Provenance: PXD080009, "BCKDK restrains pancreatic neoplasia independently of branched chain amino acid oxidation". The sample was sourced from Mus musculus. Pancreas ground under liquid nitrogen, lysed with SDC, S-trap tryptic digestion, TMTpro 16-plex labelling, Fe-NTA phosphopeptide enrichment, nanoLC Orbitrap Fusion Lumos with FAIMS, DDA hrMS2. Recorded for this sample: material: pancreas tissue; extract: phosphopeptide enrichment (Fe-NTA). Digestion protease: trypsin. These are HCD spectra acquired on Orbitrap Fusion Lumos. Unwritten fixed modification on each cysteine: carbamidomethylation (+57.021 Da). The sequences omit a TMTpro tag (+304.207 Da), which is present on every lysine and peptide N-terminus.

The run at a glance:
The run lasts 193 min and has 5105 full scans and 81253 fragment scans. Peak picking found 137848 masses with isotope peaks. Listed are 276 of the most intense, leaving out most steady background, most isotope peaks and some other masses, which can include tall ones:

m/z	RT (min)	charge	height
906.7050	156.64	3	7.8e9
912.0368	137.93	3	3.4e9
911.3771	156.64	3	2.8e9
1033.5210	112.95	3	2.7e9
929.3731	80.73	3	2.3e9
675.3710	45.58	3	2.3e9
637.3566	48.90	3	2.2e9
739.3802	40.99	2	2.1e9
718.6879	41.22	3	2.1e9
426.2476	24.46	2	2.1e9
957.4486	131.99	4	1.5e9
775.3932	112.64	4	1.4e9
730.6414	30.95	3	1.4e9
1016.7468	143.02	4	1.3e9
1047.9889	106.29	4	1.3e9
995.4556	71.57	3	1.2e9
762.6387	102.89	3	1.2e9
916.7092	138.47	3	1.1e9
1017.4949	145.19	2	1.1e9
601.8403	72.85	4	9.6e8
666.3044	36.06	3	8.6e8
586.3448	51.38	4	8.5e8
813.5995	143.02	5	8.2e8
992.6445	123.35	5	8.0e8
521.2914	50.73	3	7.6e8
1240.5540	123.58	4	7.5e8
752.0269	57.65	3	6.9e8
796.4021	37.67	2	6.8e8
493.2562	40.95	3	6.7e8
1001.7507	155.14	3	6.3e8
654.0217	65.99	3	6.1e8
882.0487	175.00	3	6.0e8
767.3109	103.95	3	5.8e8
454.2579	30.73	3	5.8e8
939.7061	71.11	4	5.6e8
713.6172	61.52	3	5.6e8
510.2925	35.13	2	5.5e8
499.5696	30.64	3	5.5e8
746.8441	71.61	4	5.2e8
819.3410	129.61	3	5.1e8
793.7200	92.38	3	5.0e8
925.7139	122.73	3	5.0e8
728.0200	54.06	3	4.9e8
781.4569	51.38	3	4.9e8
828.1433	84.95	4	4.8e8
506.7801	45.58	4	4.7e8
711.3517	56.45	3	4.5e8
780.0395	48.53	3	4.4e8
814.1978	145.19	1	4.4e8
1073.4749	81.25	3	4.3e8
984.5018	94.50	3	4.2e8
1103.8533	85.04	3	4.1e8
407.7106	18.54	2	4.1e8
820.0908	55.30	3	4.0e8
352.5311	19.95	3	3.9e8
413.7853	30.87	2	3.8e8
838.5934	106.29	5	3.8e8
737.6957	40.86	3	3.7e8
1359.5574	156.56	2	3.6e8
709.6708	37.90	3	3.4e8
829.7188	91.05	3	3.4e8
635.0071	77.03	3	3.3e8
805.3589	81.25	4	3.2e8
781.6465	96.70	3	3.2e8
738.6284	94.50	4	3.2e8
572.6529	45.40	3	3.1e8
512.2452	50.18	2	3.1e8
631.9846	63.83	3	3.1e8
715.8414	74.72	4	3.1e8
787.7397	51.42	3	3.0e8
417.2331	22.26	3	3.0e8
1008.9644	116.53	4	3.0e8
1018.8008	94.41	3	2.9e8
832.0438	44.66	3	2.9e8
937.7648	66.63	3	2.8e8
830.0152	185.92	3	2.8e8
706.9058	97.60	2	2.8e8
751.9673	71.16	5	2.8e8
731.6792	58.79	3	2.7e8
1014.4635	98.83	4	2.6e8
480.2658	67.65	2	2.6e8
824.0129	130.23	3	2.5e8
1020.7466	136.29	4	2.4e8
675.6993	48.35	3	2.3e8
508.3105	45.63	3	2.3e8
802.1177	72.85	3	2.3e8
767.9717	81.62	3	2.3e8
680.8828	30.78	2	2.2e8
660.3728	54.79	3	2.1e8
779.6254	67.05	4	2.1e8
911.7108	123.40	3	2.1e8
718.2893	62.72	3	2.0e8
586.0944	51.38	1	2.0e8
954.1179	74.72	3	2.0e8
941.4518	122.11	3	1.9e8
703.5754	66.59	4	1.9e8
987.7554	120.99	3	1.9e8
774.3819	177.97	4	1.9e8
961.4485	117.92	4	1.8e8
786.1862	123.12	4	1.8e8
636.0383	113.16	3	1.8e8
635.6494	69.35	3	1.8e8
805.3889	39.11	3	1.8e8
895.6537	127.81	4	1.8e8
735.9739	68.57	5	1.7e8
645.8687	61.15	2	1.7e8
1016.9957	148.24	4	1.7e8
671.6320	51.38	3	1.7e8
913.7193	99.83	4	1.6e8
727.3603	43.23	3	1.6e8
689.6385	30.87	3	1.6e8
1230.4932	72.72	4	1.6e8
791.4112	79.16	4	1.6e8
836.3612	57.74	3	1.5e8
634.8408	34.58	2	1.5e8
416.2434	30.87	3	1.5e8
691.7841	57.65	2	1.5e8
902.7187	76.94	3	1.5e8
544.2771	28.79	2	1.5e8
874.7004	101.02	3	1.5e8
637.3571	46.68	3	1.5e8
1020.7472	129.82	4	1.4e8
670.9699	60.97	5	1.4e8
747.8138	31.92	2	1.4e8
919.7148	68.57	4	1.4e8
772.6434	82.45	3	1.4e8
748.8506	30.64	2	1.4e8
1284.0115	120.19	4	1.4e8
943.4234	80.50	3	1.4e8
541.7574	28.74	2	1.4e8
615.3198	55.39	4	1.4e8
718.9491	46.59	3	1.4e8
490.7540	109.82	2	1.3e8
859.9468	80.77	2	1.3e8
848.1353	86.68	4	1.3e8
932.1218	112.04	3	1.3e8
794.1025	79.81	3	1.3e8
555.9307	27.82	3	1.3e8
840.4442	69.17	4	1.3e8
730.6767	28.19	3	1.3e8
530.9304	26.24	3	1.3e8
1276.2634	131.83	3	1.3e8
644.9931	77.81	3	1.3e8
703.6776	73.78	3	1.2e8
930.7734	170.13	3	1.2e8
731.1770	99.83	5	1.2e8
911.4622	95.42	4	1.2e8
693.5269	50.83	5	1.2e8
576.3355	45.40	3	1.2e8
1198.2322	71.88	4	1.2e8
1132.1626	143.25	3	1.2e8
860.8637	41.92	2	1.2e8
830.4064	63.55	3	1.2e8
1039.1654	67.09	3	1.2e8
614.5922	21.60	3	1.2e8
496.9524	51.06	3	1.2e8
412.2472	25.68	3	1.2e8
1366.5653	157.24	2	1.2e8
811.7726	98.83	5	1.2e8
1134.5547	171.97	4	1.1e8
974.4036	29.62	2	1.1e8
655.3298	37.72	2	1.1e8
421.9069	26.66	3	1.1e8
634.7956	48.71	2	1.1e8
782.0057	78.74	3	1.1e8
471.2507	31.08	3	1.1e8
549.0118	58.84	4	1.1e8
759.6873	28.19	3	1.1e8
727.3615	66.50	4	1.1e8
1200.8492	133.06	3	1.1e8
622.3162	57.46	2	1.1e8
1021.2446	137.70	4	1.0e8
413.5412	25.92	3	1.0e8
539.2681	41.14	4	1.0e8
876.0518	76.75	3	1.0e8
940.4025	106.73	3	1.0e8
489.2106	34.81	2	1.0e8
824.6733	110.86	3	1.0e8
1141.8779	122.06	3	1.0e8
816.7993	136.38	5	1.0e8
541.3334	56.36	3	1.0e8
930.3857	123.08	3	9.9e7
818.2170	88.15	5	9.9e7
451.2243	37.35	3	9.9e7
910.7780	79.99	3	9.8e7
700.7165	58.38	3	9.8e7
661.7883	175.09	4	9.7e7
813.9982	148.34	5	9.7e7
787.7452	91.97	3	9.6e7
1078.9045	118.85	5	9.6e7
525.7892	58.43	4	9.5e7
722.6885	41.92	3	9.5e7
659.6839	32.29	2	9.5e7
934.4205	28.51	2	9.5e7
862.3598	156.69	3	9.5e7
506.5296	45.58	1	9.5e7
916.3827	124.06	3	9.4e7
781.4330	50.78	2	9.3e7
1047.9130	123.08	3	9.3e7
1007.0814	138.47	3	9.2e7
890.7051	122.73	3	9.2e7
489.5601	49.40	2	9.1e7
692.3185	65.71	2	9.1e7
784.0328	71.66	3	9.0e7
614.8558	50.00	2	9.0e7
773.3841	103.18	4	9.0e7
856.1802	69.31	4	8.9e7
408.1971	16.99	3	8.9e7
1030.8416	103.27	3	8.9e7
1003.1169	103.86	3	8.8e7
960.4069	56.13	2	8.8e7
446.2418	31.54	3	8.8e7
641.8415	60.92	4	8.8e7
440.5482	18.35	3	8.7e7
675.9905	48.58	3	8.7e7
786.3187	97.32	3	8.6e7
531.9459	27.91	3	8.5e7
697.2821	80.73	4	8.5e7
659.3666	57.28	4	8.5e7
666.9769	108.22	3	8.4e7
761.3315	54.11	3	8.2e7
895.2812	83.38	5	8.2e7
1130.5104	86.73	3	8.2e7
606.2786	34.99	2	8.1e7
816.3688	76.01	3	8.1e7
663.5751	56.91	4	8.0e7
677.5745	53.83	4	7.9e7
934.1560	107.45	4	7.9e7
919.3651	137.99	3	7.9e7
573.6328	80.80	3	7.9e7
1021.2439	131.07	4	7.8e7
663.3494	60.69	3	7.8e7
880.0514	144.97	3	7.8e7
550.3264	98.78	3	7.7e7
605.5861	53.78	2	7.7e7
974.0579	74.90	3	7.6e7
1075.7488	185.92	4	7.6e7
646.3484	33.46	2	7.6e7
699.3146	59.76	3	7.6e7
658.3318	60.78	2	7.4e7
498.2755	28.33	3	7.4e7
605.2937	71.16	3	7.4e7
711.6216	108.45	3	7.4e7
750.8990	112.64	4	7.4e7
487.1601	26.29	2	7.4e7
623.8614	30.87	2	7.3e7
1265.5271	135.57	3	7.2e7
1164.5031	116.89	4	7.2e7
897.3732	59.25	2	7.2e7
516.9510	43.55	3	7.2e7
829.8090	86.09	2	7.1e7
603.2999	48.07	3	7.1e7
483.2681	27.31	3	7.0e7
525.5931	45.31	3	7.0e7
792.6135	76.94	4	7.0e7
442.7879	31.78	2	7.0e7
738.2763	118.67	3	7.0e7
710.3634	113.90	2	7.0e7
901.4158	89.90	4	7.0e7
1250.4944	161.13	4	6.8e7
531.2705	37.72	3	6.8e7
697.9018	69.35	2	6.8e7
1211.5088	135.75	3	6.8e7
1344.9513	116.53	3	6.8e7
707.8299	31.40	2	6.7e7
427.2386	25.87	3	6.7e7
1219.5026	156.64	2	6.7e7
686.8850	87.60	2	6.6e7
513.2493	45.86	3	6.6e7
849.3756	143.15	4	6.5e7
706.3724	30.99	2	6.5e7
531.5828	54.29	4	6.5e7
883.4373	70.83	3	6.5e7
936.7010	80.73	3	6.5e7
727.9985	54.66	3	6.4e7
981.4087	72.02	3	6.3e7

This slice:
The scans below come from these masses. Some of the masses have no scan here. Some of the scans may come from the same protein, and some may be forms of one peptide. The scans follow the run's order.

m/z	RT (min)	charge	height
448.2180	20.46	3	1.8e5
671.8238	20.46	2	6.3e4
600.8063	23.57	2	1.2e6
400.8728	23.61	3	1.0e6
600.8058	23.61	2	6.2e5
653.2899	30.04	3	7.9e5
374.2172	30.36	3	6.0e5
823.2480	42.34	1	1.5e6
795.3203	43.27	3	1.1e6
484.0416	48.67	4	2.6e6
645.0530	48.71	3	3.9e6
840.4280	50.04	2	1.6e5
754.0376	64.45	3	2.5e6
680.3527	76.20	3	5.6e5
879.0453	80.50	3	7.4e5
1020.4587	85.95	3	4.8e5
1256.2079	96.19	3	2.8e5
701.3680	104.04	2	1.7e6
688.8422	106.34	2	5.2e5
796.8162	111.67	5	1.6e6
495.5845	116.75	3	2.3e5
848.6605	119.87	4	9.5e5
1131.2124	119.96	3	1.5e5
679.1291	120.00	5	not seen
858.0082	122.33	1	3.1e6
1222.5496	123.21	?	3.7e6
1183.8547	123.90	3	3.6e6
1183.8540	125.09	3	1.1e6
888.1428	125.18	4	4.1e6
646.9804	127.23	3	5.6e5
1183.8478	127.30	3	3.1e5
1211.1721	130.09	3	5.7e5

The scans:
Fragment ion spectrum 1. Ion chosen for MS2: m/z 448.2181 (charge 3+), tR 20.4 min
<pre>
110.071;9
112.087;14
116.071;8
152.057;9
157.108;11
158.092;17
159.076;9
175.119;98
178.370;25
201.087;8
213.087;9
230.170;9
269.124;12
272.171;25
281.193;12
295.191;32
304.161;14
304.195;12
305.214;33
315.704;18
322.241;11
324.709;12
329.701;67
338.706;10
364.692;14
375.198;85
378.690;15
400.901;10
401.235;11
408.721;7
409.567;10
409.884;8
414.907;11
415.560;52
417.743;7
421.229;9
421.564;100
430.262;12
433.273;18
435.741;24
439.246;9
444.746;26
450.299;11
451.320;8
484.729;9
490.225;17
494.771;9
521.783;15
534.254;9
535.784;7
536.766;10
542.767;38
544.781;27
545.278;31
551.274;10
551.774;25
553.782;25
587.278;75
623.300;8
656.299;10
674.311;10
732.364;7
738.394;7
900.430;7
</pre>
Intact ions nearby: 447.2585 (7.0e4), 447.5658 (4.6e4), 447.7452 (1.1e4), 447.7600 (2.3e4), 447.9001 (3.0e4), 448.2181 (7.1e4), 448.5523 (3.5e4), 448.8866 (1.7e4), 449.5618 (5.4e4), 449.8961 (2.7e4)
Possible peptides:
1. QRS(ph)PDAER - 99%
Source protein: Protein FAM118A (Fam118a, Q91YN1)
Matched peaks:
* 112.087 = Imm-R-NH3
* 157.108 = y1-H2O
* 158.092 = y1-NH3
* 175.119 = y1
* 201.087 = int(AE)
* 213.087 = int(PD)
* 295.191 = b2²⁺
* 304.161 = y2
* 305.214 = intact tag
* 329.701 = b3-H3PO4²⁺
* 375.198 = y3
* 378.690 = b3²⁺
* 415.560 = precursor-H3PO4³⁺
* 433.273 = b1
* 435.741 = b5-H3PO4²⁺
* 484.729 = b5²⁺
* 490.225 = y4
* 535.784 = b7-H3PO4²⁺
* 587.278 = y5
* 656.299 = y6-H3PO4

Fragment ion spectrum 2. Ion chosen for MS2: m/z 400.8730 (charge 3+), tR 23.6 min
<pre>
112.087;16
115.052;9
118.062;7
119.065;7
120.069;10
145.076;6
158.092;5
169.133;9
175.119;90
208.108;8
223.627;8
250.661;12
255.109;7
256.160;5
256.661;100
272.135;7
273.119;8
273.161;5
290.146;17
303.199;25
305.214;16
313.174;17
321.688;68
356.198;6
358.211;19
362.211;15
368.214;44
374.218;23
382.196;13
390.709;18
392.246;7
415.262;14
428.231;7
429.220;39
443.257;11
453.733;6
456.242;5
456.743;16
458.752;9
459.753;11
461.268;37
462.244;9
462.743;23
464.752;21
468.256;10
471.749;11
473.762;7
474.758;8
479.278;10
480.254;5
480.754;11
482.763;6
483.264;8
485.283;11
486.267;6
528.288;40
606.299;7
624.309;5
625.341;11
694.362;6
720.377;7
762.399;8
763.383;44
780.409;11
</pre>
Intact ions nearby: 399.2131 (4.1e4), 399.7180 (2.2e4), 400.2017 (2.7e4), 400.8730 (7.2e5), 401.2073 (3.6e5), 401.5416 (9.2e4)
Possible peptides:
1. SS(ph)PVRDR - 99%
Source protein: RNA-binding protein 15 (Rbm15, Q0VBL3)
Matched peaks:
* 112.087 = Imm-R-NH3
* 158.092 = y1-NH3
* 175.119 = y1
* 223.627 = y3²⁺
* 272.135 = y2-H2O
* 273.119 = y2-NH3
* 273.161 = y4²⁺
* 290.146 = y2
* 305.214 = intact tag
* 313.174 = y5-NH3²⁺
* 321.688 = y5²⁺
* 356.198 = y6-H3PO4²⁺
* 368.214 = precursor-H3PO4³⁺
* 392.246 = b1
* 429.220 = y3-NH3
* 461.268 = b2-H3PO4
* 468.256 = int(PVRD)
* 528.288 = y4-NH3
* 625.341 = y5-NH3

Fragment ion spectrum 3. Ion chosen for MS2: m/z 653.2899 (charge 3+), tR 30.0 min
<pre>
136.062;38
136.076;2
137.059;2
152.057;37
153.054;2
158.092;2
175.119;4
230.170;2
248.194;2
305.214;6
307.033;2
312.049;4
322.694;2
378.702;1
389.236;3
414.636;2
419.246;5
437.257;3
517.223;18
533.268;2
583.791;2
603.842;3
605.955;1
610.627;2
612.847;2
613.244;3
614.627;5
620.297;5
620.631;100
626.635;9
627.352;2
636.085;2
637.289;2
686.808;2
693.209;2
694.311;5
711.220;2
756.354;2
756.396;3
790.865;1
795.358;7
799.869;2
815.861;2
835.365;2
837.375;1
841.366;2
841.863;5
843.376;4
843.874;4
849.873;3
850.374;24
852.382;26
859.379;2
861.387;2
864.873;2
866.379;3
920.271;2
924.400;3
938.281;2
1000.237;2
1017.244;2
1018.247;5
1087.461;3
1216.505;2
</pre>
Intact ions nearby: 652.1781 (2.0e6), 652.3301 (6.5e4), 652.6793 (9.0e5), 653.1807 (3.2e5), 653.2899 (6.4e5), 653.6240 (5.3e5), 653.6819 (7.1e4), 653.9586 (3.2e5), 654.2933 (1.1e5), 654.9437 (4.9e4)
Possible peptides:
1. GGS(ph)REYETGGGSSSSR - 99%
Source protein: RNA-binding protein 15 (Rbm15, Q0VBL3)
Matched peaks:
* 136.076 = Imm-Y
* 158.092 = y1-NH3
* 175.119 = y1
* 305.214 = intact tag
* 322.694 = b4-H3PO4²⁺
* 533.268 = b7-H3PO4²⁺
* 583.791 = b8-H3PO4²⁺
* 620.631 = precursor-H3PO4³⁺
* 637.289 = y7
* 686.808 = y13²⁺
* 694.311 = y8
* 756.354 = b13-H3PO4²⁺
* 795.358 = y9
* 799.869 = b14-H3PO4²⁺
* 924.400 = y10
* 1087.461 = y11
* 1216.505 = y12

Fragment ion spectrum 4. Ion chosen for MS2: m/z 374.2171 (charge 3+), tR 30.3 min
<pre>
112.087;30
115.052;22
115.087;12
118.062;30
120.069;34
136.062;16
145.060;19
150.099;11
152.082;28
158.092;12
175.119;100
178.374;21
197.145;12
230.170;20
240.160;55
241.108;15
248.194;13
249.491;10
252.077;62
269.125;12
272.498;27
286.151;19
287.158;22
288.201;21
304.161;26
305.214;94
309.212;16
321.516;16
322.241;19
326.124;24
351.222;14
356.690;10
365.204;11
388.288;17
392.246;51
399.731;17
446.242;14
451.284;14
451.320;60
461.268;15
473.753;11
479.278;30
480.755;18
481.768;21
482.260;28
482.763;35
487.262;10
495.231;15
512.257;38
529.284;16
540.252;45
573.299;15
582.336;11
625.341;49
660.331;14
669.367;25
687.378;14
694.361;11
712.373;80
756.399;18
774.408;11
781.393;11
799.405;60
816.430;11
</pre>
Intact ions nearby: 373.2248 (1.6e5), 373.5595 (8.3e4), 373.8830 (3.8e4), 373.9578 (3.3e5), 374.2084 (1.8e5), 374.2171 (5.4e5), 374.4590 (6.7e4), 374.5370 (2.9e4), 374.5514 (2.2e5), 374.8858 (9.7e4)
Possible peptides:
1. SSPVRDR - 70%
Source protein: RNA-binding protein 15 (Rbm15, Q0VBL3), if the peptide is right
Matched peaks:
* 112.087 = Imm-R-NH3
* 158.092 = y1-NH3
* 175.119 = y1
* 305.214 = intact tag
* 356.690 = y6-NH3²⁺
* 365.204 = y6²⁺
* 392.246 = b1
* 451.284 = a2
* 461.268 = b2-H2O
* 479.278 = b2
* 625.341 = y5-NH3
* 712.373 = y6-NH3

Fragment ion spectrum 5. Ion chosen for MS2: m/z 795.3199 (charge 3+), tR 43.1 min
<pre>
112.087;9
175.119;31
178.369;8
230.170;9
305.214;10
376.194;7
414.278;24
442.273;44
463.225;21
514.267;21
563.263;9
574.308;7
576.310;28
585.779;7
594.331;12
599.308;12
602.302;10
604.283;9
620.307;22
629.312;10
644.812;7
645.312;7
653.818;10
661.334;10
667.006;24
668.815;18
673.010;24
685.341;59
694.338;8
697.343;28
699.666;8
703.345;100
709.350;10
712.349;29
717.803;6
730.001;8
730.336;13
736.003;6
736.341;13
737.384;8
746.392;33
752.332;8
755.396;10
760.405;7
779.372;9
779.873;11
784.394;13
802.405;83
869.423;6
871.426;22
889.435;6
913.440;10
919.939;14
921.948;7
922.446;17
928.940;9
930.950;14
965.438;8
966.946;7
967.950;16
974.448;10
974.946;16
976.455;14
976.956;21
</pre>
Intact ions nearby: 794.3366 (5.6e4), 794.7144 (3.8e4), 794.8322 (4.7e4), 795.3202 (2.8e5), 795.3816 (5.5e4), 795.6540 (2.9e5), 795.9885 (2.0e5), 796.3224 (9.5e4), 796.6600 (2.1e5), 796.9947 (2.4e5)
Possible peptides: no confident match

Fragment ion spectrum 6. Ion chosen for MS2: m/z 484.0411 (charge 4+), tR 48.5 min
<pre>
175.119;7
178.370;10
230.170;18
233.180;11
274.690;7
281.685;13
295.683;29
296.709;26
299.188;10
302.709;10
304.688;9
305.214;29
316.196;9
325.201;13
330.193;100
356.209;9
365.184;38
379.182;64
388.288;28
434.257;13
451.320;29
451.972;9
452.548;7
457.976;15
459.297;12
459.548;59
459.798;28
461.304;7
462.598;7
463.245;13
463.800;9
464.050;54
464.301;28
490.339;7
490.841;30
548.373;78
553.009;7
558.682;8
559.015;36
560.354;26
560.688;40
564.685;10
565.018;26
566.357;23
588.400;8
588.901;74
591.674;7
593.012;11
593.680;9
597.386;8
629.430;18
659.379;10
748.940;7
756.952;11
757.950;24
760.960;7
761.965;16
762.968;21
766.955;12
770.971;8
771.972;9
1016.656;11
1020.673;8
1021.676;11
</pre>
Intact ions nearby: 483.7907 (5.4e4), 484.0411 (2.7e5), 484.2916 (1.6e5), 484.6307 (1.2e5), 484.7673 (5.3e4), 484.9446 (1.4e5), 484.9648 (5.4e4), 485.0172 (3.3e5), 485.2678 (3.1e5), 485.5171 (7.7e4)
Possible peptides:
1. ERS(ph)PVKPK - 99%
Source protein: RNA-binding protein 15 (Rbm15, Q0VBL3)
Matched peaks:
* 274.690 = y2²⁺
* 295.683 = b2²⁺
* 305.214 = intact tag
* 330.193 = b3-H3PO4²⁺
* 379.182 = b3²⁺
* 434.257 = b1
* 451.320 = y1
* 459.548 = precursor-H3PO4⁴⁺
* 459.798 = precursor-H3PO4⁴⁺ isotope
* 462.598 = b6³⁺
* 490.841 = y3²⁺
* 548.373 = y2
* 588.901 = y5²⁺
* 629.430 = int(PVK)
* 659.379 = b3-H3PO4

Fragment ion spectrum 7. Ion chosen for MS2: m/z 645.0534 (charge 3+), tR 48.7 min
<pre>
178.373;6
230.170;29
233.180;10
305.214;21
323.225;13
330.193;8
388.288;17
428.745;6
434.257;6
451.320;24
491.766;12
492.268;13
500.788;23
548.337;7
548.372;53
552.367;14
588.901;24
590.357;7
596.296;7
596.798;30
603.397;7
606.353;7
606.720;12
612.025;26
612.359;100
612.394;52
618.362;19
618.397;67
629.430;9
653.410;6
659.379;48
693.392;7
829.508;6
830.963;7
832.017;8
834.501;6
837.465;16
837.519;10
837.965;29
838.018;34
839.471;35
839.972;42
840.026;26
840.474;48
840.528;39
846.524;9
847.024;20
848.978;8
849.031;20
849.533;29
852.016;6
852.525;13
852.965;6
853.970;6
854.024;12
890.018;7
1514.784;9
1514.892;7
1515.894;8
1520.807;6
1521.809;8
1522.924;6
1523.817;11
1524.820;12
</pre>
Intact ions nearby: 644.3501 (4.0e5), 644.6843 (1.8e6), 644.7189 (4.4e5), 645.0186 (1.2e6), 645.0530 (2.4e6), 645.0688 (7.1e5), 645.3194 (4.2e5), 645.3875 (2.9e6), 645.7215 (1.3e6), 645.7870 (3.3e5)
The same neutral mass as scan 6, in a different charge state and at about the same time. Recurring here: scan 6's b1, y1, y2 and y5²⁺.
Possible peptides:
1. ERS(ph)PVKPK - 99%
Source protein: RNA-binding protein 15 (Rbm15, Q0VBL3)
Matched peaks:
* 305.214 = intact tag
* 330.193 = b3-H3PO4²⁺
* 434.257 = b1
* 451.320 = y1
* 548.372 = y2
* 588.901 = y5²⁺
* 590.357 = b2
* 612.394 = precursor-H3PO4³⁺
* 659.379 = b3-H3PO4
* 693.392 = b6²⁺

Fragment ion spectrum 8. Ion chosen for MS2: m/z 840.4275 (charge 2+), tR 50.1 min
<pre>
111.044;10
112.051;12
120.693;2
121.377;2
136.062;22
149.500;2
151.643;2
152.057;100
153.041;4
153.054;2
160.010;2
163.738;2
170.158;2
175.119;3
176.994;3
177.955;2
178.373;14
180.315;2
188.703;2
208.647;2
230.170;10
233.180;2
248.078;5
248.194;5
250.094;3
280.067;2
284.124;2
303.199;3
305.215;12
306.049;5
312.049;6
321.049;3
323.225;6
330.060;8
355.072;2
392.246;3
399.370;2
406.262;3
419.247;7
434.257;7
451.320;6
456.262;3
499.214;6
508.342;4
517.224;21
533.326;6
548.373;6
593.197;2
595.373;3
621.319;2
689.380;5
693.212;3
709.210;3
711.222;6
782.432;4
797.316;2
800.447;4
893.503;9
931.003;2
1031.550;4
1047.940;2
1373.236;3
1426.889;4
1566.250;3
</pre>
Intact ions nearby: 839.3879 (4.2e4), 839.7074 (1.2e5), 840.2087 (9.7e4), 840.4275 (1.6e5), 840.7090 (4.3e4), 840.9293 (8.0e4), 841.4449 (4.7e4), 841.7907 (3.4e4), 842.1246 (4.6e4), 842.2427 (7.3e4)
Possible peptides:
1. EVSS(ph)PGGSSGK - 70%
2. EVS(ph)SPGGSSGK - 20%
Same sequence; the site is what is uncertain.
Source protein: 5'-AMP-activated protein kinase subunit gamma-2 (Prkag2, Q91WG5)
Matched peaks (first sequence):
* 305.215 = intact tag
* 406.262 = a1
* 434.257 = b1
* 451.320 = y1
* 508.342 = y2
* 533.326 = b2
* 595.373 = y3
* 689.380 = b4-H3PO4
* 893.503 = y7

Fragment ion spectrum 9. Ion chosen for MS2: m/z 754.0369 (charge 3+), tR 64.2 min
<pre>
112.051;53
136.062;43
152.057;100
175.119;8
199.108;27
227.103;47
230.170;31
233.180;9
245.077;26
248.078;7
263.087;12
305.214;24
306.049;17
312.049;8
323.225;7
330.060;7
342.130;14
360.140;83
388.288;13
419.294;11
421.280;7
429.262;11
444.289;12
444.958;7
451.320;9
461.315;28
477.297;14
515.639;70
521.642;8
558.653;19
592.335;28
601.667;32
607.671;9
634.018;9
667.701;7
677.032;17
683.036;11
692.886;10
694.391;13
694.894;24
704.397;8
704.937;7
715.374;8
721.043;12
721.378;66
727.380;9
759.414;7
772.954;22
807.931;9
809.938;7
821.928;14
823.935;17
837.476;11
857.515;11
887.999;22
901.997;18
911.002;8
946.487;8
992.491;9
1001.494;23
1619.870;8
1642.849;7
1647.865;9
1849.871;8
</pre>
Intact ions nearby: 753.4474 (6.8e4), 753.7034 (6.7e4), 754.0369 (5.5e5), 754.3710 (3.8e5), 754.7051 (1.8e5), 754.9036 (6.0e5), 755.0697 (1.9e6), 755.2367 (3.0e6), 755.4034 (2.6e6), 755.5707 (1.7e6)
Possible peptides:
1. RPGLEKAS(ph)DEEPED - 90%
Source protein: DIS3-like exonuclease 2 (Dis3l2, Q8CI75)
Matched peaks:
* 245.077 = y2-H2O
* 263.087 = y2
* 305.214 = intact tag
* 342.130 = y3-H2O
* 360.140 = y3
* 429.262 = b5²⁺
* 461.315 = b1
* 721.378 = precursor-H3PO4³⁺
* 772.954 = b9-H3PO4²⁺
* 837.476 = b10-H3PO4²⁺
* 857.515 = b5
* 901.997 = b11-H3PO4²⁺

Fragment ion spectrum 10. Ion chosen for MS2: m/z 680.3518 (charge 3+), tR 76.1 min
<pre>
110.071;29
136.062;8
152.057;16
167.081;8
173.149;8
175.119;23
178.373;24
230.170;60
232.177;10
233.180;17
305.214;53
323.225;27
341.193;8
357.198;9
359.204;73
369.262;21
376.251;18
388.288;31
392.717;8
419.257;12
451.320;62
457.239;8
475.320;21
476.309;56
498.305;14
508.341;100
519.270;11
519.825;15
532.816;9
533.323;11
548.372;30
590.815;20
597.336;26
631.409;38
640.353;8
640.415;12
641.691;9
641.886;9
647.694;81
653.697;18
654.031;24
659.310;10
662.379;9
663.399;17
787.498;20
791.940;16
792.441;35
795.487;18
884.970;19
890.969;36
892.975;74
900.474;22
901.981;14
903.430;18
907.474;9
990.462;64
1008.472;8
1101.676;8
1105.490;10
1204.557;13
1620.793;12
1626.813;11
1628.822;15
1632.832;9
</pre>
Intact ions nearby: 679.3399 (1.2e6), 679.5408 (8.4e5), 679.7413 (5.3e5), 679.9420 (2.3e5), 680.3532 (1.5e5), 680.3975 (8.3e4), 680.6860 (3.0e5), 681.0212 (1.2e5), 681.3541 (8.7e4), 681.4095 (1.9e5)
Possible peptides:
1. KVDSPFSSGS(ph)PSR - 75%
2. KVDSPFSS(ph)GSPSR - 10%
3. KVDSPFS(ph)SGSPSR - 10%
Same sequence; the site is what is uncertain.
Source protein: 5'-AMP-activated protein kinase subunit gamma-2 (Prkag2, Q91WG5)
Matched peaks (first sequence):
* 175.119 = y1
* 305.214 = intact tag
* 341.193 = y3-H2O
* 359.204 = y3
* 369.262 = b1²⁺
* 476.309 = b3²⁺
* 519.825 = b4²⁺
* 641.886 = b6²⁺
* 647.694 = precursor-H3PO4³⁺
* 659.310 = y7-H3PO4
* 791.940 = b10-H3PO4²⁺
* 903.430 = y9-H3PO4
* 990.462 = y10-H3PO4
* 1105.490 = y11-H3PO4
* 1204.557 = y12-H3PO4

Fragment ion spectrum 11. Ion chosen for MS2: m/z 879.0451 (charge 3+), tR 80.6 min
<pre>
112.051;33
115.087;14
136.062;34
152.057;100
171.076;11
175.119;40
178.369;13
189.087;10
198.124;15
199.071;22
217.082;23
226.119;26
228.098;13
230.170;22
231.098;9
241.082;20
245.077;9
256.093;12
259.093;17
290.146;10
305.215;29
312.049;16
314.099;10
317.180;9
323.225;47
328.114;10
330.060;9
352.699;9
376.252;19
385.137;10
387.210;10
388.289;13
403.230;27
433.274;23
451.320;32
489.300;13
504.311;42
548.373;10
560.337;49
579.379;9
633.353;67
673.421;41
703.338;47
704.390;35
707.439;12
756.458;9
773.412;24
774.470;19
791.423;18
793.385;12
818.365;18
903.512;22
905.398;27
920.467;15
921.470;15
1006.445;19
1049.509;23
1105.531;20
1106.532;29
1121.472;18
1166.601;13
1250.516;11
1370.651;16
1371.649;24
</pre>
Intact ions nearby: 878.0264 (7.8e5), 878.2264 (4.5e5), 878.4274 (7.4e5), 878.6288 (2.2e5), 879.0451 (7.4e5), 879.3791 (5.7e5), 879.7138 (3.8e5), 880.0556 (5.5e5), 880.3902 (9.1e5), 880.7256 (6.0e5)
Possible peptides:
1. PSALTEGS(ph)EEEDTSDGGADIDR - 99%
Source protein: Fibronectin type III domain-containing protein 1 (Fndc1, A0A6I8MWX0)
Matched peaks:
* 175.119 = y1
* 290.146 = y2
* 305.215 = intact tag
* 403.230 = y3
* 489.300 = b2
* 560.337 = b3
* 673.421 = b4
* 703.338 = y7
* 756.458 = b5-H2O
* 774.470 = b5
* 818.365 = y8
* 903.512 = b6
* 905.398 = y9
* 1006.445 = y10
* 1121.472 = y11
* 1250.516 = y12

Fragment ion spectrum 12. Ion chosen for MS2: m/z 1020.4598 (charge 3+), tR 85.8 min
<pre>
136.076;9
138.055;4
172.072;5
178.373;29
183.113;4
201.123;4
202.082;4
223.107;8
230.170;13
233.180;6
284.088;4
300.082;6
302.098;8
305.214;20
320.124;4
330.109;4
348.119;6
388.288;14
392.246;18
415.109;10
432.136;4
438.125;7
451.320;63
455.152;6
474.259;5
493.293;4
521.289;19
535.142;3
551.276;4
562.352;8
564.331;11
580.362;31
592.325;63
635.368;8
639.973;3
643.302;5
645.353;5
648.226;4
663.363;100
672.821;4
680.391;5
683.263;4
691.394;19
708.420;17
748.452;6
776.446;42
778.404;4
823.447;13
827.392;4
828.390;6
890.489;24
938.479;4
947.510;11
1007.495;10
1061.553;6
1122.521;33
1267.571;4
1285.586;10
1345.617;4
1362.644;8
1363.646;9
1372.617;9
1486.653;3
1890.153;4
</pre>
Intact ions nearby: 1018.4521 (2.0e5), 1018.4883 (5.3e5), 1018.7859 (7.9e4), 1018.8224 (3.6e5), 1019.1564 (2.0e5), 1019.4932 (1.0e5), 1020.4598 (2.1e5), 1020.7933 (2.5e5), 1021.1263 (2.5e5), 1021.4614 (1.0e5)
Possible peptides:
1. SEAALNGNGEDLNSYDS(ph)DDQEK - 99%
Source protein: CAP-Gly domain-containing linker protein 1 (Clip1, Q922J3)
Matched peaks:
* 136.076 = Imm-Y
* 172.072 = int(NG)
* 202.082 = int(NS)
* 284.088 = int(GED-H2O)
* 302.098 = int(GED)
* 305.214 = intact tag
* 392.246 = b1
* 451.320 = y1
* 493.293 = a2
* 521.289 = b2
* 562.352 = y2-H2O
* 564.331 = a3
* 580.362 = y2
* 592.325 = b3
* 635.368 = a4
* 643.302 = y8-H3PO4²⁺
* 645.353 = b4-H2O
* 663.363 = b4
* 691.394 = y3-NH3
* 708.420 = y3
* 748.452 = a5
* 776.446 = b5
* 823.447 = y4
* 890.489 = b6
* 938.479 = y5
* 947.510 = b7
* 1007.495 = y6-H3PO4
* 1061.553 = b8
* 1122.521 = y7-H3PO4
* 1285.586 = y8-H3PO4
* 1345.617 = b11-NH3
* 1362.644 = b11
* 1363.646 = b11 isotope
* 1372.617 = y9-H3PO4
* 1486.653 = y10-H3PO4

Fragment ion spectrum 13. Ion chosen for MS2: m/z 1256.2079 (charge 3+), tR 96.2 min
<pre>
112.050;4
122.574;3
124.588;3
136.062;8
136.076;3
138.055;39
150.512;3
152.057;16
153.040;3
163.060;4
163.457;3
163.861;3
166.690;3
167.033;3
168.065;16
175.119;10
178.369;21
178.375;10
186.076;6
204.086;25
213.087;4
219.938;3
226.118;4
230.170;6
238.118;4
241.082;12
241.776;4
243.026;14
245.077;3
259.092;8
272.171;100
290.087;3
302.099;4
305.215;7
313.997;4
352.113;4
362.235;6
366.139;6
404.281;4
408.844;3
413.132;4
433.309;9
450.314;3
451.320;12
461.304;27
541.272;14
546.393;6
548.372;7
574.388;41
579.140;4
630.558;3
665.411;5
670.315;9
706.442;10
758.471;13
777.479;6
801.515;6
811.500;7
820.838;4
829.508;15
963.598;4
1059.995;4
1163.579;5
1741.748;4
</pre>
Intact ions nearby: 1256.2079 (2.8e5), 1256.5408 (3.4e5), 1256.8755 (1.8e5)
Possible peptides:
1. GVLPSAPQNQNEGSQSSYEDNS(ph)T(ph)EIEGPDPR - 10%
2. GVLPSAPQNQNEGSQSS(ph)YEDNS(ph)TEIEGPDPR - 10%
3. GVLPSAPQNQNEGSQSSY(ph)EDNS(ph)TEIEGPDPR - 10%
4. GVLPSAPQNQNEGSQS(ph)SYEDNS(ph)TEIEGPDPR - 10%
Same sequence; the site is what is uncertain.
Source protein: Fibronectin type III domain-containing protein 1 (Fndc1, A0A6I8MWX0), if the peptide is right
Matched peaks (first sequence):
* 136.076 = Imm-Y
* 175.119 = y1
* 213.087 = int(PD)
* 226.118 = int(PQ)
* 245.077 = int(ED)
* 272.171 = y2
* 305.215 = intact tag
* 362.235 = b1
* 433.309 = a2
* 461.304 = b2
* 541.272 = y5
* 546.393 = a3
* 574.388 = b3
* 670.315 = y6
* 758.471 = b5
* 801.515 = a6
* 811.500 = b6-H2O
* 829.508 = b6

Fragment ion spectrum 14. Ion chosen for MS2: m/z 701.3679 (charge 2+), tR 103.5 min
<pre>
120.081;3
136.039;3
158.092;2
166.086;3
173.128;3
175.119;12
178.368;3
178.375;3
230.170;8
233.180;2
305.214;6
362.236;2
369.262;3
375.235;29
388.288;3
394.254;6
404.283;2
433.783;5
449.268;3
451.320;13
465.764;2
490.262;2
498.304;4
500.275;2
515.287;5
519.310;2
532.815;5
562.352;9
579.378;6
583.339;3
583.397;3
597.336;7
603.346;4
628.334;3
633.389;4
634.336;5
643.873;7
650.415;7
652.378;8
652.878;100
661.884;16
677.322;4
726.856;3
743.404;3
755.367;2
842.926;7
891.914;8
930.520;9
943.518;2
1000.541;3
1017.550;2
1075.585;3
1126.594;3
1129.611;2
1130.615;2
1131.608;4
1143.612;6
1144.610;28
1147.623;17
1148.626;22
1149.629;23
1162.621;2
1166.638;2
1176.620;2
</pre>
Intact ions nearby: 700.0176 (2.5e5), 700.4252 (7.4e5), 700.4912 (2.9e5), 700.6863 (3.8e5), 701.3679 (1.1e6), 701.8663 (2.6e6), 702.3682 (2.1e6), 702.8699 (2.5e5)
Possible peptides:
1. S(ph)VDIIDSLR - 55%
Source protein: Cleavage and polyadenylation specificity factor subunit 2 (Cpsf2, O35218), if the peptide is right
Matched peaks:
* 158.092 = y1-NH3
* 175.119 = y1
* 305.214 = intact tag
* 375.235 = y3
* 465.764 = y8²⁺
* 490.262 = y4
* 603.346 = y5
* 652.378 = precursor-H3PO4²⁺
* 930.520 = y8

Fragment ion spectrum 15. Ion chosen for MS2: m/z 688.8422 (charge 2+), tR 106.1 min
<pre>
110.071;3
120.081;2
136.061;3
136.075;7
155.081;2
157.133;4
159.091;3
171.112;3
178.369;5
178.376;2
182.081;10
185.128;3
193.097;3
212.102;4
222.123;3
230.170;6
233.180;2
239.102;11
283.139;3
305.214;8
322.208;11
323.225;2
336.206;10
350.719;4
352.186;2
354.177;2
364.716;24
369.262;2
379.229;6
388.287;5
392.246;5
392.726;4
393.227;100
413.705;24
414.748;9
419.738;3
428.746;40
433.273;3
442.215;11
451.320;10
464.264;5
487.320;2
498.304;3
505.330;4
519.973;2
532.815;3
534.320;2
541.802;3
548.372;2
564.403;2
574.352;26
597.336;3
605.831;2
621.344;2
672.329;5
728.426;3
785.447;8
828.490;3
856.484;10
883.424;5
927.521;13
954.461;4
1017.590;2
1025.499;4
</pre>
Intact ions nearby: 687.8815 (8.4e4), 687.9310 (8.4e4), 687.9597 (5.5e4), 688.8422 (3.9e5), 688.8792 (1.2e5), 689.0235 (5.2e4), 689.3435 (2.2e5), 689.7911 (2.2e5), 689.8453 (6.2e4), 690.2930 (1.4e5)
Possible peptides:
1. SLS(ph)PGGAALGY - 99%
Source protein: RNA-binding protein 15 (Rbm15, Q0VBL3)
Matched peaks:
* 136.075 = Imm-Y
* 182.081 = y1
* 212.102 = int(PGG)
* 239.102 = y2
* 283.139 = int(PGGA)
* 305.214 = intact tag
* 352.186 = y3
* 354.177 = int(PGGAA)
* 392.246 = b1
* 487.320 = b2-H2O
* 505.330 = b2
* 574.352 = b3-H3PO4
* 672.329 = b3
* 728.426 = b5-H3PO4
* 785.447 = b6-H3PO4
* 856.484 = b7-H3PO4
* 883.424 = b6
* 927.521 = b8-H3PO4
* 954.461 = b7
* 1025.499 = b8

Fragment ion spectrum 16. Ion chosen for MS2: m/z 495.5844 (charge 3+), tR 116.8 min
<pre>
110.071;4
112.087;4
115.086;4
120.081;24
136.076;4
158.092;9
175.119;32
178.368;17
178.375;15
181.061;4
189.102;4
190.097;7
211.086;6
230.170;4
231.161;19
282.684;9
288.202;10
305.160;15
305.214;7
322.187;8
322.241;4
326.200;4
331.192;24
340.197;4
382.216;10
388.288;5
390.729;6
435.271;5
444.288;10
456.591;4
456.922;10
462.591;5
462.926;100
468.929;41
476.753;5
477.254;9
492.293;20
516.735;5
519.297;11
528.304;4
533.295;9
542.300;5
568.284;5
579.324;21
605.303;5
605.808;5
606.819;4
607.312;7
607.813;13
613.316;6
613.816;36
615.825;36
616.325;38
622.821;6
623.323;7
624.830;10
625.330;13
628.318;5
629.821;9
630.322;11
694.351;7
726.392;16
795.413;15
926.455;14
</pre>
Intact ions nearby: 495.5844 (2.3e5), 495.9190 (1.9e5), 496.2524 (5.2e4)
Possible peptides:
1. RMS(ph)FSGIFR - 99%
Source protein: 5'-AMP-activated protein kinase subunit gamma-2 (Prkag2, Q91WG5)
Matched peaks:
* 112.087 = Imm-R-NH3
* 120.081 = Imm-F
* 158.092 = y1-NH3
* 175.119 = y1
* 231.161 = b1²⁺
* 305.160 = y2-NH3
* 305.214 = intact tag
* 322.187 = y2
* 331.192 = b3-H3PO4²⁺
* 435.271 = y3
* 462.926 = precursor-H3PO4³⁺
* 476.753 = b6-H3PO4²⁺
* 492.293 = y4
* 516.735 = b6-H2O²⁺
* 533.295 = b7-H3PO4²⁺
* 579.324 = y5
* 726.392 = y6
* 795.413 = y7-H3PO4
* 926.455 = y8-H3PO4

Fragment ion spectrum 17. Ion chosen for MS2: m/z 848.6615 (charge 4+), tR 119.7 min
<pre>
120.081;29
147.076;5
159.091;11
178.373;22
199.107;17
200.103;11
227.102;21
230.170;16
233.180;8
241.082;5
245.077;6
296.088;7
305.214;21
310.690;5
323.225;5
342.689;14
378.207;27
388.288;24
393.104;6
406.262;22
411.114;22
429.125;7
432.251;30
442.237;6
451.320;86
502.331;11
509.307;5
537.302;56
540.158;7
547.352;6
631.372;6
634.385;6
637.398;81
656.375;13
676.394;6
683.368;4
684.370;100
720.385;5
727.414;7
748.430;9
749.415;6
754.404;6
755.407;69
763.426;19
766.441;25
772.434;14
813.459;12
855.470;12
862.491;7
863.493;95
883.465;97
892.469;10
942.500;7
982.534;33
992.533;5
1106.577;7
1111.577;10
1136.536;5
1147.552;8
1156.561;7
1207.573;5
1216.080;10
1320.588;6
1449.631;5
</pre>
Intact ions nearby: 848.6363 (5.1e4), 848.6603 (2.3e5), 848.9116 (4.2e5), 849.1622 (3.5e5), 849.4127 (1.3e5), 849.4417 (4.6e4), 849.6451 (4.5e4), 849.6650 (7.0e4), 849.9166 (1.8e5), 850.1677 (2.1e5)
Possible peptides:
1. TMFAQVES(ph)DDEESKNEPEWK - 98%
Source protein: WD repeat-containing protein 70 (Wdr70, Q3TWF6)
Matched peaks:
* 120.081 = Imm-F
* 159.091 = Imm-W
* 199.107 = int(EP-CO)
* 200.103 = int(AQ)
* 227.102 = int(EP)
* 245.077 = int(DE)
* 305.214 = intact tag
* 310.690 = y2-NH3²⁺
* 406.262 = b1
* 432.251 = y4²⁺
* 451.320 = y1
* 509.307 = a2
* 537.302 = b2
* 547.352 = int(KN)
* 634.385 = int(SKN)
* 637.398 = y2
* 656.375 = a3
* 676.394 = int(KNE)
* 684.370 = b3
* 727.414 = a4
* 748.430 = y3-H2O
* 749.415 = y3-NH3
* 755.407 = b4
* 763.426 = int(ESKN)
* 766.441 = y3
* 813.459 = y8²⁺
* 855.470 = a5
* 863.493 = y4
* 883.465 = b5
* 942.500 = y10²⁺
* 982.534 = b6
* 992.533 = y5
* 1106.577 = y6
* 1111.577 = b7
* 1156.561 = y14-H3PO4²⁺
* 1216.080 = b16-H3PO4²⁺

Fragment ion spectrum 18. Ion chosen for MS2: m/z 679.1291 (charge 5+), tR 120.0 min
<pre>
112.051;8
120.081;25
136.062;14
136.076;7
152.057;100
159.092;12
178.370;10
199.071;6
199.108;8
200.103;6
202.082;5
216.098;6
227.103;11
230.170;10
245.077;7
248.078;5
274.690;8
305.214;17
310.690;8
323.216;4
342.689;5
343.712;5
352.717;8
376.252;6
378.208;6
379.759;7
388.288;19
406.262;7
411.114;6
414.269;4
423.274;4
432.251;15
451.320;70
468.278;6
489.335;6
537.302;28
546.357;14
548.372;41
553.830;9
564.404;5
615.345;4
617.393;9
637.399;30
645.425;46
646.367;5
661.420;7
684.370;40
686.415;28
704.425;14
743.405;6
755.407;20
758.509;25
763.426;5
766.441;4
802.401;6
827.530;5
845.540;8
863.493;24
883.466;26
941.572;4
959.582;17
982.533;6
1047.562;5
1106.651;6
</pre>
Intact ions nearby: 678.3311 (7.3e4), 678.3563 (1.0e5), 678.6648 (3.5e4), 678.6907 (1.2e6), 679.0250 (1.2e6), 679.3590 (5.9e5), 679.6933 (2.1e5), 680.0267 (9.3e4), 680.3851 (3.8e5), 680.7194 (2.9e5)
Same neutral mass as scan 17, at another charge and at about the same time. Recurring here: scan 17's b4, b5, b6, y1, y2, y3, y4 and y4²⁺.
Possible peptides:
1. TMFAQVES(ph)DDEESKNEPEWK - 60%
2. TMFAQVESDDEES(ph)KNEPEWK - 40%
Same sequence; the site is what is uncertain.
Source protein: WD repeat-containing protein 70 (Wdr70, Q3TWF6)
Matched peaks (first sequence):
* 120.081 = Imm-F
* 159.092 = Imm-W
* 305.214 = intact tag
* 310.690 = y2-NH3²⁺
* 406.262 = b1
* 432.251 = y4²⁺
* 451.320 = y1
* 537.302 = b2
* 637.399 = y2
* 684.370 = b3
* 755.407 = b4
* 763.426 = int(ESKN)
* 766.441 = y3
* 863.493 = y4
* 883.466 = b5
* 982.533 = b6

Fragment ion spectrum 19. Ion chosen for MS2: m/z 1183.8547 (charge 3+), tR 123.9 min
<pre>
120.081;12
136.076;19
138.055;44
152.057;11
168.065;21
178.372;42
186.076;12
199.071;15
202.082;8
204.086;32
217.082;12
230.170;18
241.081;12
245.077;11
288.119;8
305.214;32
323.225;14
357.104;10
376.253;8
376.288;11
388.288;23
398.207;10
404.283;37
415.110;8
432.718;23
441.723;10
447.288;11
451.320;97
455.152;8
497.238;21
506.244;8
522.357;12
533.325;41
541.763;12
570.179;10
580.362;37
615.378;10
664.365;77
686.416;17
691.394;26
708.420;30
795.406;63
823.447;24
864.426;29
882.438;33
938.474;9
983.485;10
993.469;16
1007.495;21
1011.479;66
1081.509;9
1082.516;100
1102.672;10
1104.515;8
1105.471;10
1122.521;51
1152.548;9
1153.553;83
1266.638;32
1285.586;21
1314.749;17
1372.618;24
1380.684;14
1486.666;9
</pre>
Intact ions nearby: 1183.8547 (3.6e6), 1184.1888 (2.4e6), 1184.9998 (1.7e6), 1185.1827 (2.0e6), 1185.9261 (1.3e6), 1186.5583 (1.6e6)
Compared with scan 12, this peptide measures about 490.18 Da heavier. The peaks in common include scan 12's y1, y2, y3, y4 and y5. Moved by the same mass: scan 12's b1 to 882.438 (b5 here), b2 to 1011.479 (b6 here), b3 to 1082.516 (b7 here), b4 to 1153.553 (b8 here), b5 to 1266.638 (b9 here).
Possible peptides:
1. VEMMSEAALNGNGEDLNSYDS(ph)DDQEK - 99%
Source protein: CAP-Gly domain-containing linker protein 1 (Clip1, Q922J3)
Matched peaks:
* 136.076 = Imm-Y
* 199.071 = int(SE-H2O)
* 202.082 = int(NS)
* 217.082 = int(SE)
* 245.077 = int(ED)
* 288.119 = int(SEA)
* 305.214 = intact tag
* 376.288 = a1
* 404.283 = b1
* 451.320 = y1
* 533.325 = b2
* 580.362 = y2
* 664.365 = b3
* 691.394 = y3-NH3
* 708.420 = y3
* 795.406 = b4
* 823.447 = y4
* 864.426 = b5-H2O
* 882.438 = b5
* 938.474 = y5
* 983.485 = a6
* 993.469 = b6-H2O
* 1007.495 = y6-H3PO4
* 1011.479 = b6
* 1082.516 = b7
* 1105.471 = y6
* 1122.521 = y7-H3PO4
* 1153.553 = b8
* 1266.638 = b9
* 1285.586 = y8-H3PO4
* 1372.618 = y9-H3PO4
* 1380.684 = b10
* 1486.666 = y10-H3PO4

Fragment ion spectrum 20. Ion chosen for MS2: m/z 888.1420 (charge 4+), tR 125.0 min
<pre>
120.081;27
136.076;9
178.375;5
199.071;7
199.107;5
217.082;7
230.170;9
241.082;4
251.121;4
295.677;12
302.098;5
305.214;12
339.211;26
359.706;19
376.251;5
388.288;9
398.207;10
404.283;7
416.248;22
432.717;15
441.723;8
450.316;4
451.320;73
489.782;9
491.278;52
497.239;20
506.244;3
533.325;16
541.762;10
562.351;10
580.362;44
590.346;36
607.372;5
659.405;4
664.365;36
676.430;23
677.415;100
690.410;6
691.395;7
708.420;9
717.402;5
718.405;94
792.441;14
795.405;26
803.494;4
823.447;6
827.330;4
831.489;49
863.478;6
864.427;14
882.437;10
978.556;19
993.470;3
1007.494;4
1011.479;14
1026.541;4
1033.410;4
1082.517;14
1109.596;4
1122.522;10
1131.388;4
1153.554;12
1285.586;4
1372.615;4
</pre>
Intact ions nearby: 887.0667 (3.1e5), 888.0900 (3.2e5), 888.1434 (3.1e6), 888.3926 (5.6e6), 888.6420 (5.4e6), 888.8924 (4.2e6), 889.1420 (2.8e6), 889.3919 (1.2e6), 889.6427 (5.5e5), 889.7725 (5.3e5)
The same neutral mass as scan 19, at another charge. Shared peaks include that scan's b5, b6, b7, b8, y1, y2, y3 and y4.
Possible peptides:
1. VEMMSEAALNGNGEDLNSYDS(ph)DDQEK - 98%
Source protein: CAP-Gly domain-containing linker protein 1 (Clip1, Q922J3)
Matched peaks:
* 136.076 = Imm-Y
* 302.098 = int(GED)
* 305.214 = intact tag
* 404.283 = b1
* 451.320 = y1
* 533.325 = b2
* 562.351 = y2-H2O
* 580.362 = y2
* 664.365 = b3
* 690.410 = y3-H2O
* 691.395 = y3-NH3
* 708.420 = y3
* 795.405 = b4
* 823.447 = y4
* 864.427 = b5-H2O
* 882.437 = b5
* 993.470 = b6-H2O
* 1007.494 = y6-H3PO4
* 1011.479 = b6
* 1082.517 = b7
* 1122.522 = y7-H3PO4
* 1153.554 = b8
* 1285.586 = y8-H3PO4
* 1372.615 = y9-H3PO4

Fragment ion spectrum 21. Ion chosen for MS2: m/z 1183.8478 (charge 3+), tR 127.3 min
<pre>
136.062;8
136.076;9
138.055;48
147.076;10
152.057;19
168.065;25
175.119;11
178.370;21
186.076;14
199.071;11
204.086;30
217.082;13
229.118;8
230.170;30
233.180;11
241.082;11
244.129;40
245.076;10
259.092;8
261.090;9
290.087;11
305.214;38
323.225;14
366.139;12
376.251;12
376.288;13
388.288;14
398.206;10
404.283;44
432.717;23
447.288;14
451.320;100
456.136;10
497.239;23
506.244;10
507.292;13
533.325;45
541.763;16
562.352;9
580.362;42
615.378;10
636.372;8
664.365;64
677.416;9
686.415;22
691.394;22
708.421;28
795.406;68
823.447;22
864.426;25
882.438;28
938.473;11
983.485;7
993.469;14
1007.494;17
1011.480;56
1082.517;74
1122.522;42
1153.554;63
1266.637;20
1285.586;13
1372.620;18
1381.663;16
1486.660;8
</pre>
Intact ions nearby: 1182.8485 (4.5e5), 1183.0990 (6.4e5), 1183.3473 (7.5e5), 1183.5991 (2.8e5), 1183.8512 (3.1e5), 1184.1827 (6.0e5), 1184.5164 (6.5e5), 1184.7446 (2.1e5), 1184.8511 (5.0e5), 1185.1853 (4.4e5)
The same neutral mass as scan 20, at another charge, but 2 min later. Shared peaks include that scan's b5, b6, b7, b8, y1, y2, y3 and y4.
Possible peptides:
1. VEMMSEAALNGNGEDLNSYDS(ph)DDQEK - 90%
Source protein: CAP-Gly domain-containing linker protein 1 (Clip1, Q922J3)
Matched peaks:
* 136.076 = Imm-Y
* 199.071 = int(SE-H2O)
* 217.082 = int(SE)
* 229.118 = int(DL)
* 245.076 = int(ED)
* 261.090 = int(EM)
* 305.214 = intact tag
* 376.288 = a1
* 404.283 = b1
* 451.320 = y1
* 533.325 = b2
* 562.352 = y2-H2O
* 580.362 = y2
* 636.372 = a3
* 664.365 = b3
* 691.394 = y3-NH3
* 708.421 = y3
* 795.406 = b4
* 823.447 = y4
* 864.426 = b5-H2O
* 882.438 = b5
* 938.473 = y5
* 983.485 = a6
* 993.469 = b6-H2O
* 1007.494 = y6-H3PO4
* 1011.480 = b6
* 1082.517 = b7
* 1122.522 = y7-H3PO4
* 1153.554 = b8
* 1266.637 = b9
* 1285.586 = y8-H3PO4
* 1372.620 = y9-H3PO4
* 1486.660 = y10-H3PO4

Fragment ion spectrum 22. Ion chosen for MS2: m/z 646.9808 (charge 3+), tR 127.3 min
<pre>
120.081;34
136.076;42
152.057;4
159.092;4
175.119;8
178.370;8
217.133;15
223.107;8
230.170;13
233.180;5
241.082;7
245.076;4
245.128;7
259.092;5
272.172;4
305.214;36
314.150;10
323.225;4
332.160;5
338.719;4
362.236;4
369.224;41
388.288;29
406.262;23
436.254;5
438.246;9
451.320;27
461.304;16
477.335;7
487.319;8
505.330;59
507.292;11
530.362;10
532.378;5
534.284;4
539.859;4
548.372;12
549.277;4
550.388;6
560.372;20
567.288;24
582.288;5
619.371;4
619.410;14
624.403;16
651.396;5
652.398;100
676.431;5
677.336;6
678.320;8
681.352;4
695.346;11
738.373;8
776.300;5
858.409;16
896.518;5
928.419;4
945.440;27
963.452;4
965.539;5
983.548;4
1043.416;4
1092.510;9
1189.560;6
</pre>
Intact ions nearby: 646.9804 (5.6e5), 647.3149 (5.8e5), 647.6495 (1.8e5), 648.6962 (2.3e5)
Possible peptides:
1. TVFPFSYQES(ph)PPR - 99%
Source protein: 5'-AMP-activated protein kinase subunit gamma-2 (Prkag2, Q91WG5)
Matched peaks:
* 120.081 = Imm-F
* 136.076 = Imm-Y
* 175.119 = y1
* 217.133 = int(FP-CO)
* 245.128 = int(FP)
* 272.172 = y2
* 305.214 = intact tag
* 314.150 = int(PFS-H2O)
* 332.160 = int(PFS)
* 369.224 = y3
* 406.262 = b1
* 438.246 = y4-H3PO4
* 477.335 = a2
* 487.319 = b2-H2O
* 505.330 = b2
* 567.288 = y5-H3PO4
* 624.403 = a3
* 652.398 = b3
* 695.346 = y6-H3PO4
* 776.300 = y6-NH3
* 858.409 = y7-H3PO4
* 896.518 = b5
* 945.440 = y8-H3PO4
* 965.539 = b6-H2O
* 983.548 = b6
* 1043.416 = y8
* 1092.510 = y9-H3PO4
* 1189.560 = y10-H3PO4

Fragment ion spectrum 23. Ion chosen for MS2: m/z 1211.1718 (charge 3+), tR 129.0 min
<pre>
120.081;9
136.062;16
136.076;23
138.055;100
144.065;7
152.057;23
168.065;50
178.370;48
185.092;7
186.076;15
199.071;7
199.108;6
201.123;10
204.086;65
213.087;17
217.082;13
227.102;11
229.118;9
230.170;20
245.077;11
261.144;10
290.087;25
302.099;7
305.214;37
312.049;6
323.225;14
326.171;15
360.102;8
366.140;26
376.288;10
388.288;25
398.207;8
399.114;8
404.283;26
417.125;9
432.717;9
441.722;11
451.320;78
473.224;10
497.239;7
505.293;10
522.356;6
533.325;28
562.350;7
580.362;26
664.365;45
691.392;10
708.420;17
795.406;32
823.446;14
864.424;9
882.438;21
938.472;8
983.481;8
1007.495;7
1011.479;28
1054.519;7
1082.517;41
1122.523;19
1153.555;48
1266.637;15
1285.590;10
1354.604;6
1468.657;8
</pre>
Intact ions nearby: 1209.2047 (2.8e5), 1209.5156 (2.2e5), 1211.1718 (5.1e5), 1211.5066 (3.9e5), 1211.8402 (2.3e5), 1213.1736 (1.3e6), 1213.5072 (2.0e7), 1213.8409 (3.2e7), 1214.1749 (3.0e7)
Possible peptides:
1. VEMMSEAALNGNGEDLNS(ph)YDS(ph)DDQEK selected as M+2 - 70%
2. VEMMSEAALNGN(deam)GEDLNS(ph)Y(ph)DSDDQEK selected as M+1 - 10%
3. VEMMSEAALN(deam)GNGEDLNS(ph)Y(ph)DSDDQEK selected as M+1 - 5%
Source protein: CAP-Gly domain-containing linker protein 1 (Clip1, Q922J3)
Matched peaks (first sequence):
* 136.076 = Imm-Y
* 199.071 = int(SE-H2O)
* 201.123 = int(DL-CO)
* 217.082 = int(SE)
* 229.118 = int(DL)
* 245.077 = int(ED)
* 302.099 = int(GED)
* 305.214 = intact tag
* 376.288 = a1
* 404.283 = b1
* 451.320 = y1
* 533.325 = b2
* 562.350 = y2-H2O
* 580.362 = y2
* 664.365 = b3
* 691.392 = y3-NH3
* 708.420 = y3
* 795.406 = b4
* 823.446 = y4
* 864.424 = b5-H2O
* 882.438 = b5
* 938.472 = y5
* 983.481 = a6
* 1007.495 = y6-H3PO4
* 1011.479 = b6
* 1054.519 = a7
* 1082.517 = b7
* 1122.523 = y7-H3PO4
* 1153.555 = b8
* 1266.637 = b9
* 1285.590 = y8-H3PO4

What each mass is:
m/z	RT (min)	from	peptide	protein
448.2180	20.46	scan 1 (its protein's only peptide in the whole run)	QRS(ph)PDAER	Fam118a (rests on one peptide)
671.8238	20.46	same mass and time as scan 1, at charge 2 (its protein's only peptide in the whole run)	QRS(ph)PDAER	Fam118a (rests on one peptide)
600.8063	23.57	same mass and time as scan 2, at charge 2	SS(ph)PVRDR	Rbm15
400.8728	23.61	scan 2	SS(ph)PVRDR	Rbm15
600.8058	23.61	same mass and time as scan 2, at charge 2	SS(ph)PVRDR	Rbm15
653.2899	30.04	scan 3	GGS(ph)REYETGGGSSSSR	Rbm15
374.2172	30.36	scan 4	SSPVRDR (uncertain)	Rbm15, if the peptide is right
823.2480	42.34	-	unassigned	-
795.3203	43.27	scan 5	unassigned	-
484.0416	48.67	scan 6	ERS(ph)PVKPK	Rbm15
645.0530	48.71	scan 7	ERS(ph)PVKPK	Rbm15
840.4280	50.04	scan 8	EVSS(ph)PGGSSGK (site uncertain)	Prkag2
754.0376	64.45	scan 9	RPGLEKAS(ph)DEEPED	Dis3l2
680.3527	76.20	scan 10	KVDSPFSSGS(ph)PSR (site uncertain)	Prkag2
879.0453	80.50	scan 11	PSALTEGS(ph)EEEDTSDGGADIDR	Fndc1
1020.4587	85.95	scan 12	SEAALNGNGEDLNSYDS(ph)DDQEK	Clip1
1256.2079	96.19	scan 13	GVLPSAPQNQNEGSQSSYEDNS(ph)T(ph)EIEGPDPR (only a guess)	Fndc1, if the peptide is right
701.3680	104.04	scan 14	S(ph)VDIIDSLR (uncertain)	Cpsf2, if the peptide is right
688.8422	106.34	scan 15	SLS(ph)PGGAALGY	Rbm15
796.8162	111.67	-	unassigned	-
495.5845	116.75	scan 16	RMS(ph)FSGIFR	Prkag2
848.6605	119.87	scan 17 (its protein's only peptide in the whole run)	TMFAQVES(ph)DDEESKNEPEWK	Wdr70 (rests on one peptide)
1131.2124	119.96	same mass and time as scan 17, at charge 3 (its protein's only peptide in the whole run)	TMFAQVES(ph)DDEESKNEPEWK	Wdr70 (rests on one peptide)
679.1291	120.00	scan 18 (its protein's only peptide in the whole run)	TMFAQVES(ph)DDEESKNEPEWK (site uncertain)	Wdr70 (rests on one peptide)
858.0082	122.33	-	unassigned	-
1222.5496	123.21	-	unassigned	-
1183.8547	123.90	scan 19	VEMMSEAALNGNGEDLNSYDS(ph)DDQEK	Clip1
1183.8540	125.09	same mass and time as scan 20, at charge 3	VEMMSEAALNGNGEDLNSYDS(ph)DDQEK	Clip1
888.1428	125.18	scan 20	VEMMSEAALNGNGEDLNSYDS(ph)DDQEK	Clip1
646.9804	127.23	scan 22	TVFPFSYQES(ph)PPR	Prkag2
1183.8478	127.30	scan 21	VEMMSEAALNGNGEDLNSYDS(ph)DDQEK	Clip1
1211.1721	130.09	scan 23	VEMMSEAALNGNGEDLNS(ph)YDS(ph)DDQEK selected as M+2 (modification uncertain)	Clip1

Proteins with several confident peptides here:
- Scans 2, 3, 6, 7 and 15: 4 peptides of RNA-binding protein 15 (Rbm15, Q0VBL3). These scans cover residues 49-56, 106-121, 291-301 and 700-706 of its 962 residues. Scan 4 may belong here too.
- Scans 8, 10, 16 and 22: 4 peptides of 5'-AMP-activated protein kinase subunit gamma-2 (Prkag2, Q91WG5). These scans cover residues 13-23, 62-74, 104-116 and 120-128 of its 566 residues.
- Scans 12, 19, 20, 21 and 23: 2 peptides of CAP-Gly domain-containing linker protein 1 (Clip1, Q922J3). These scans cover residues 1297-1322 of its 1391 residues.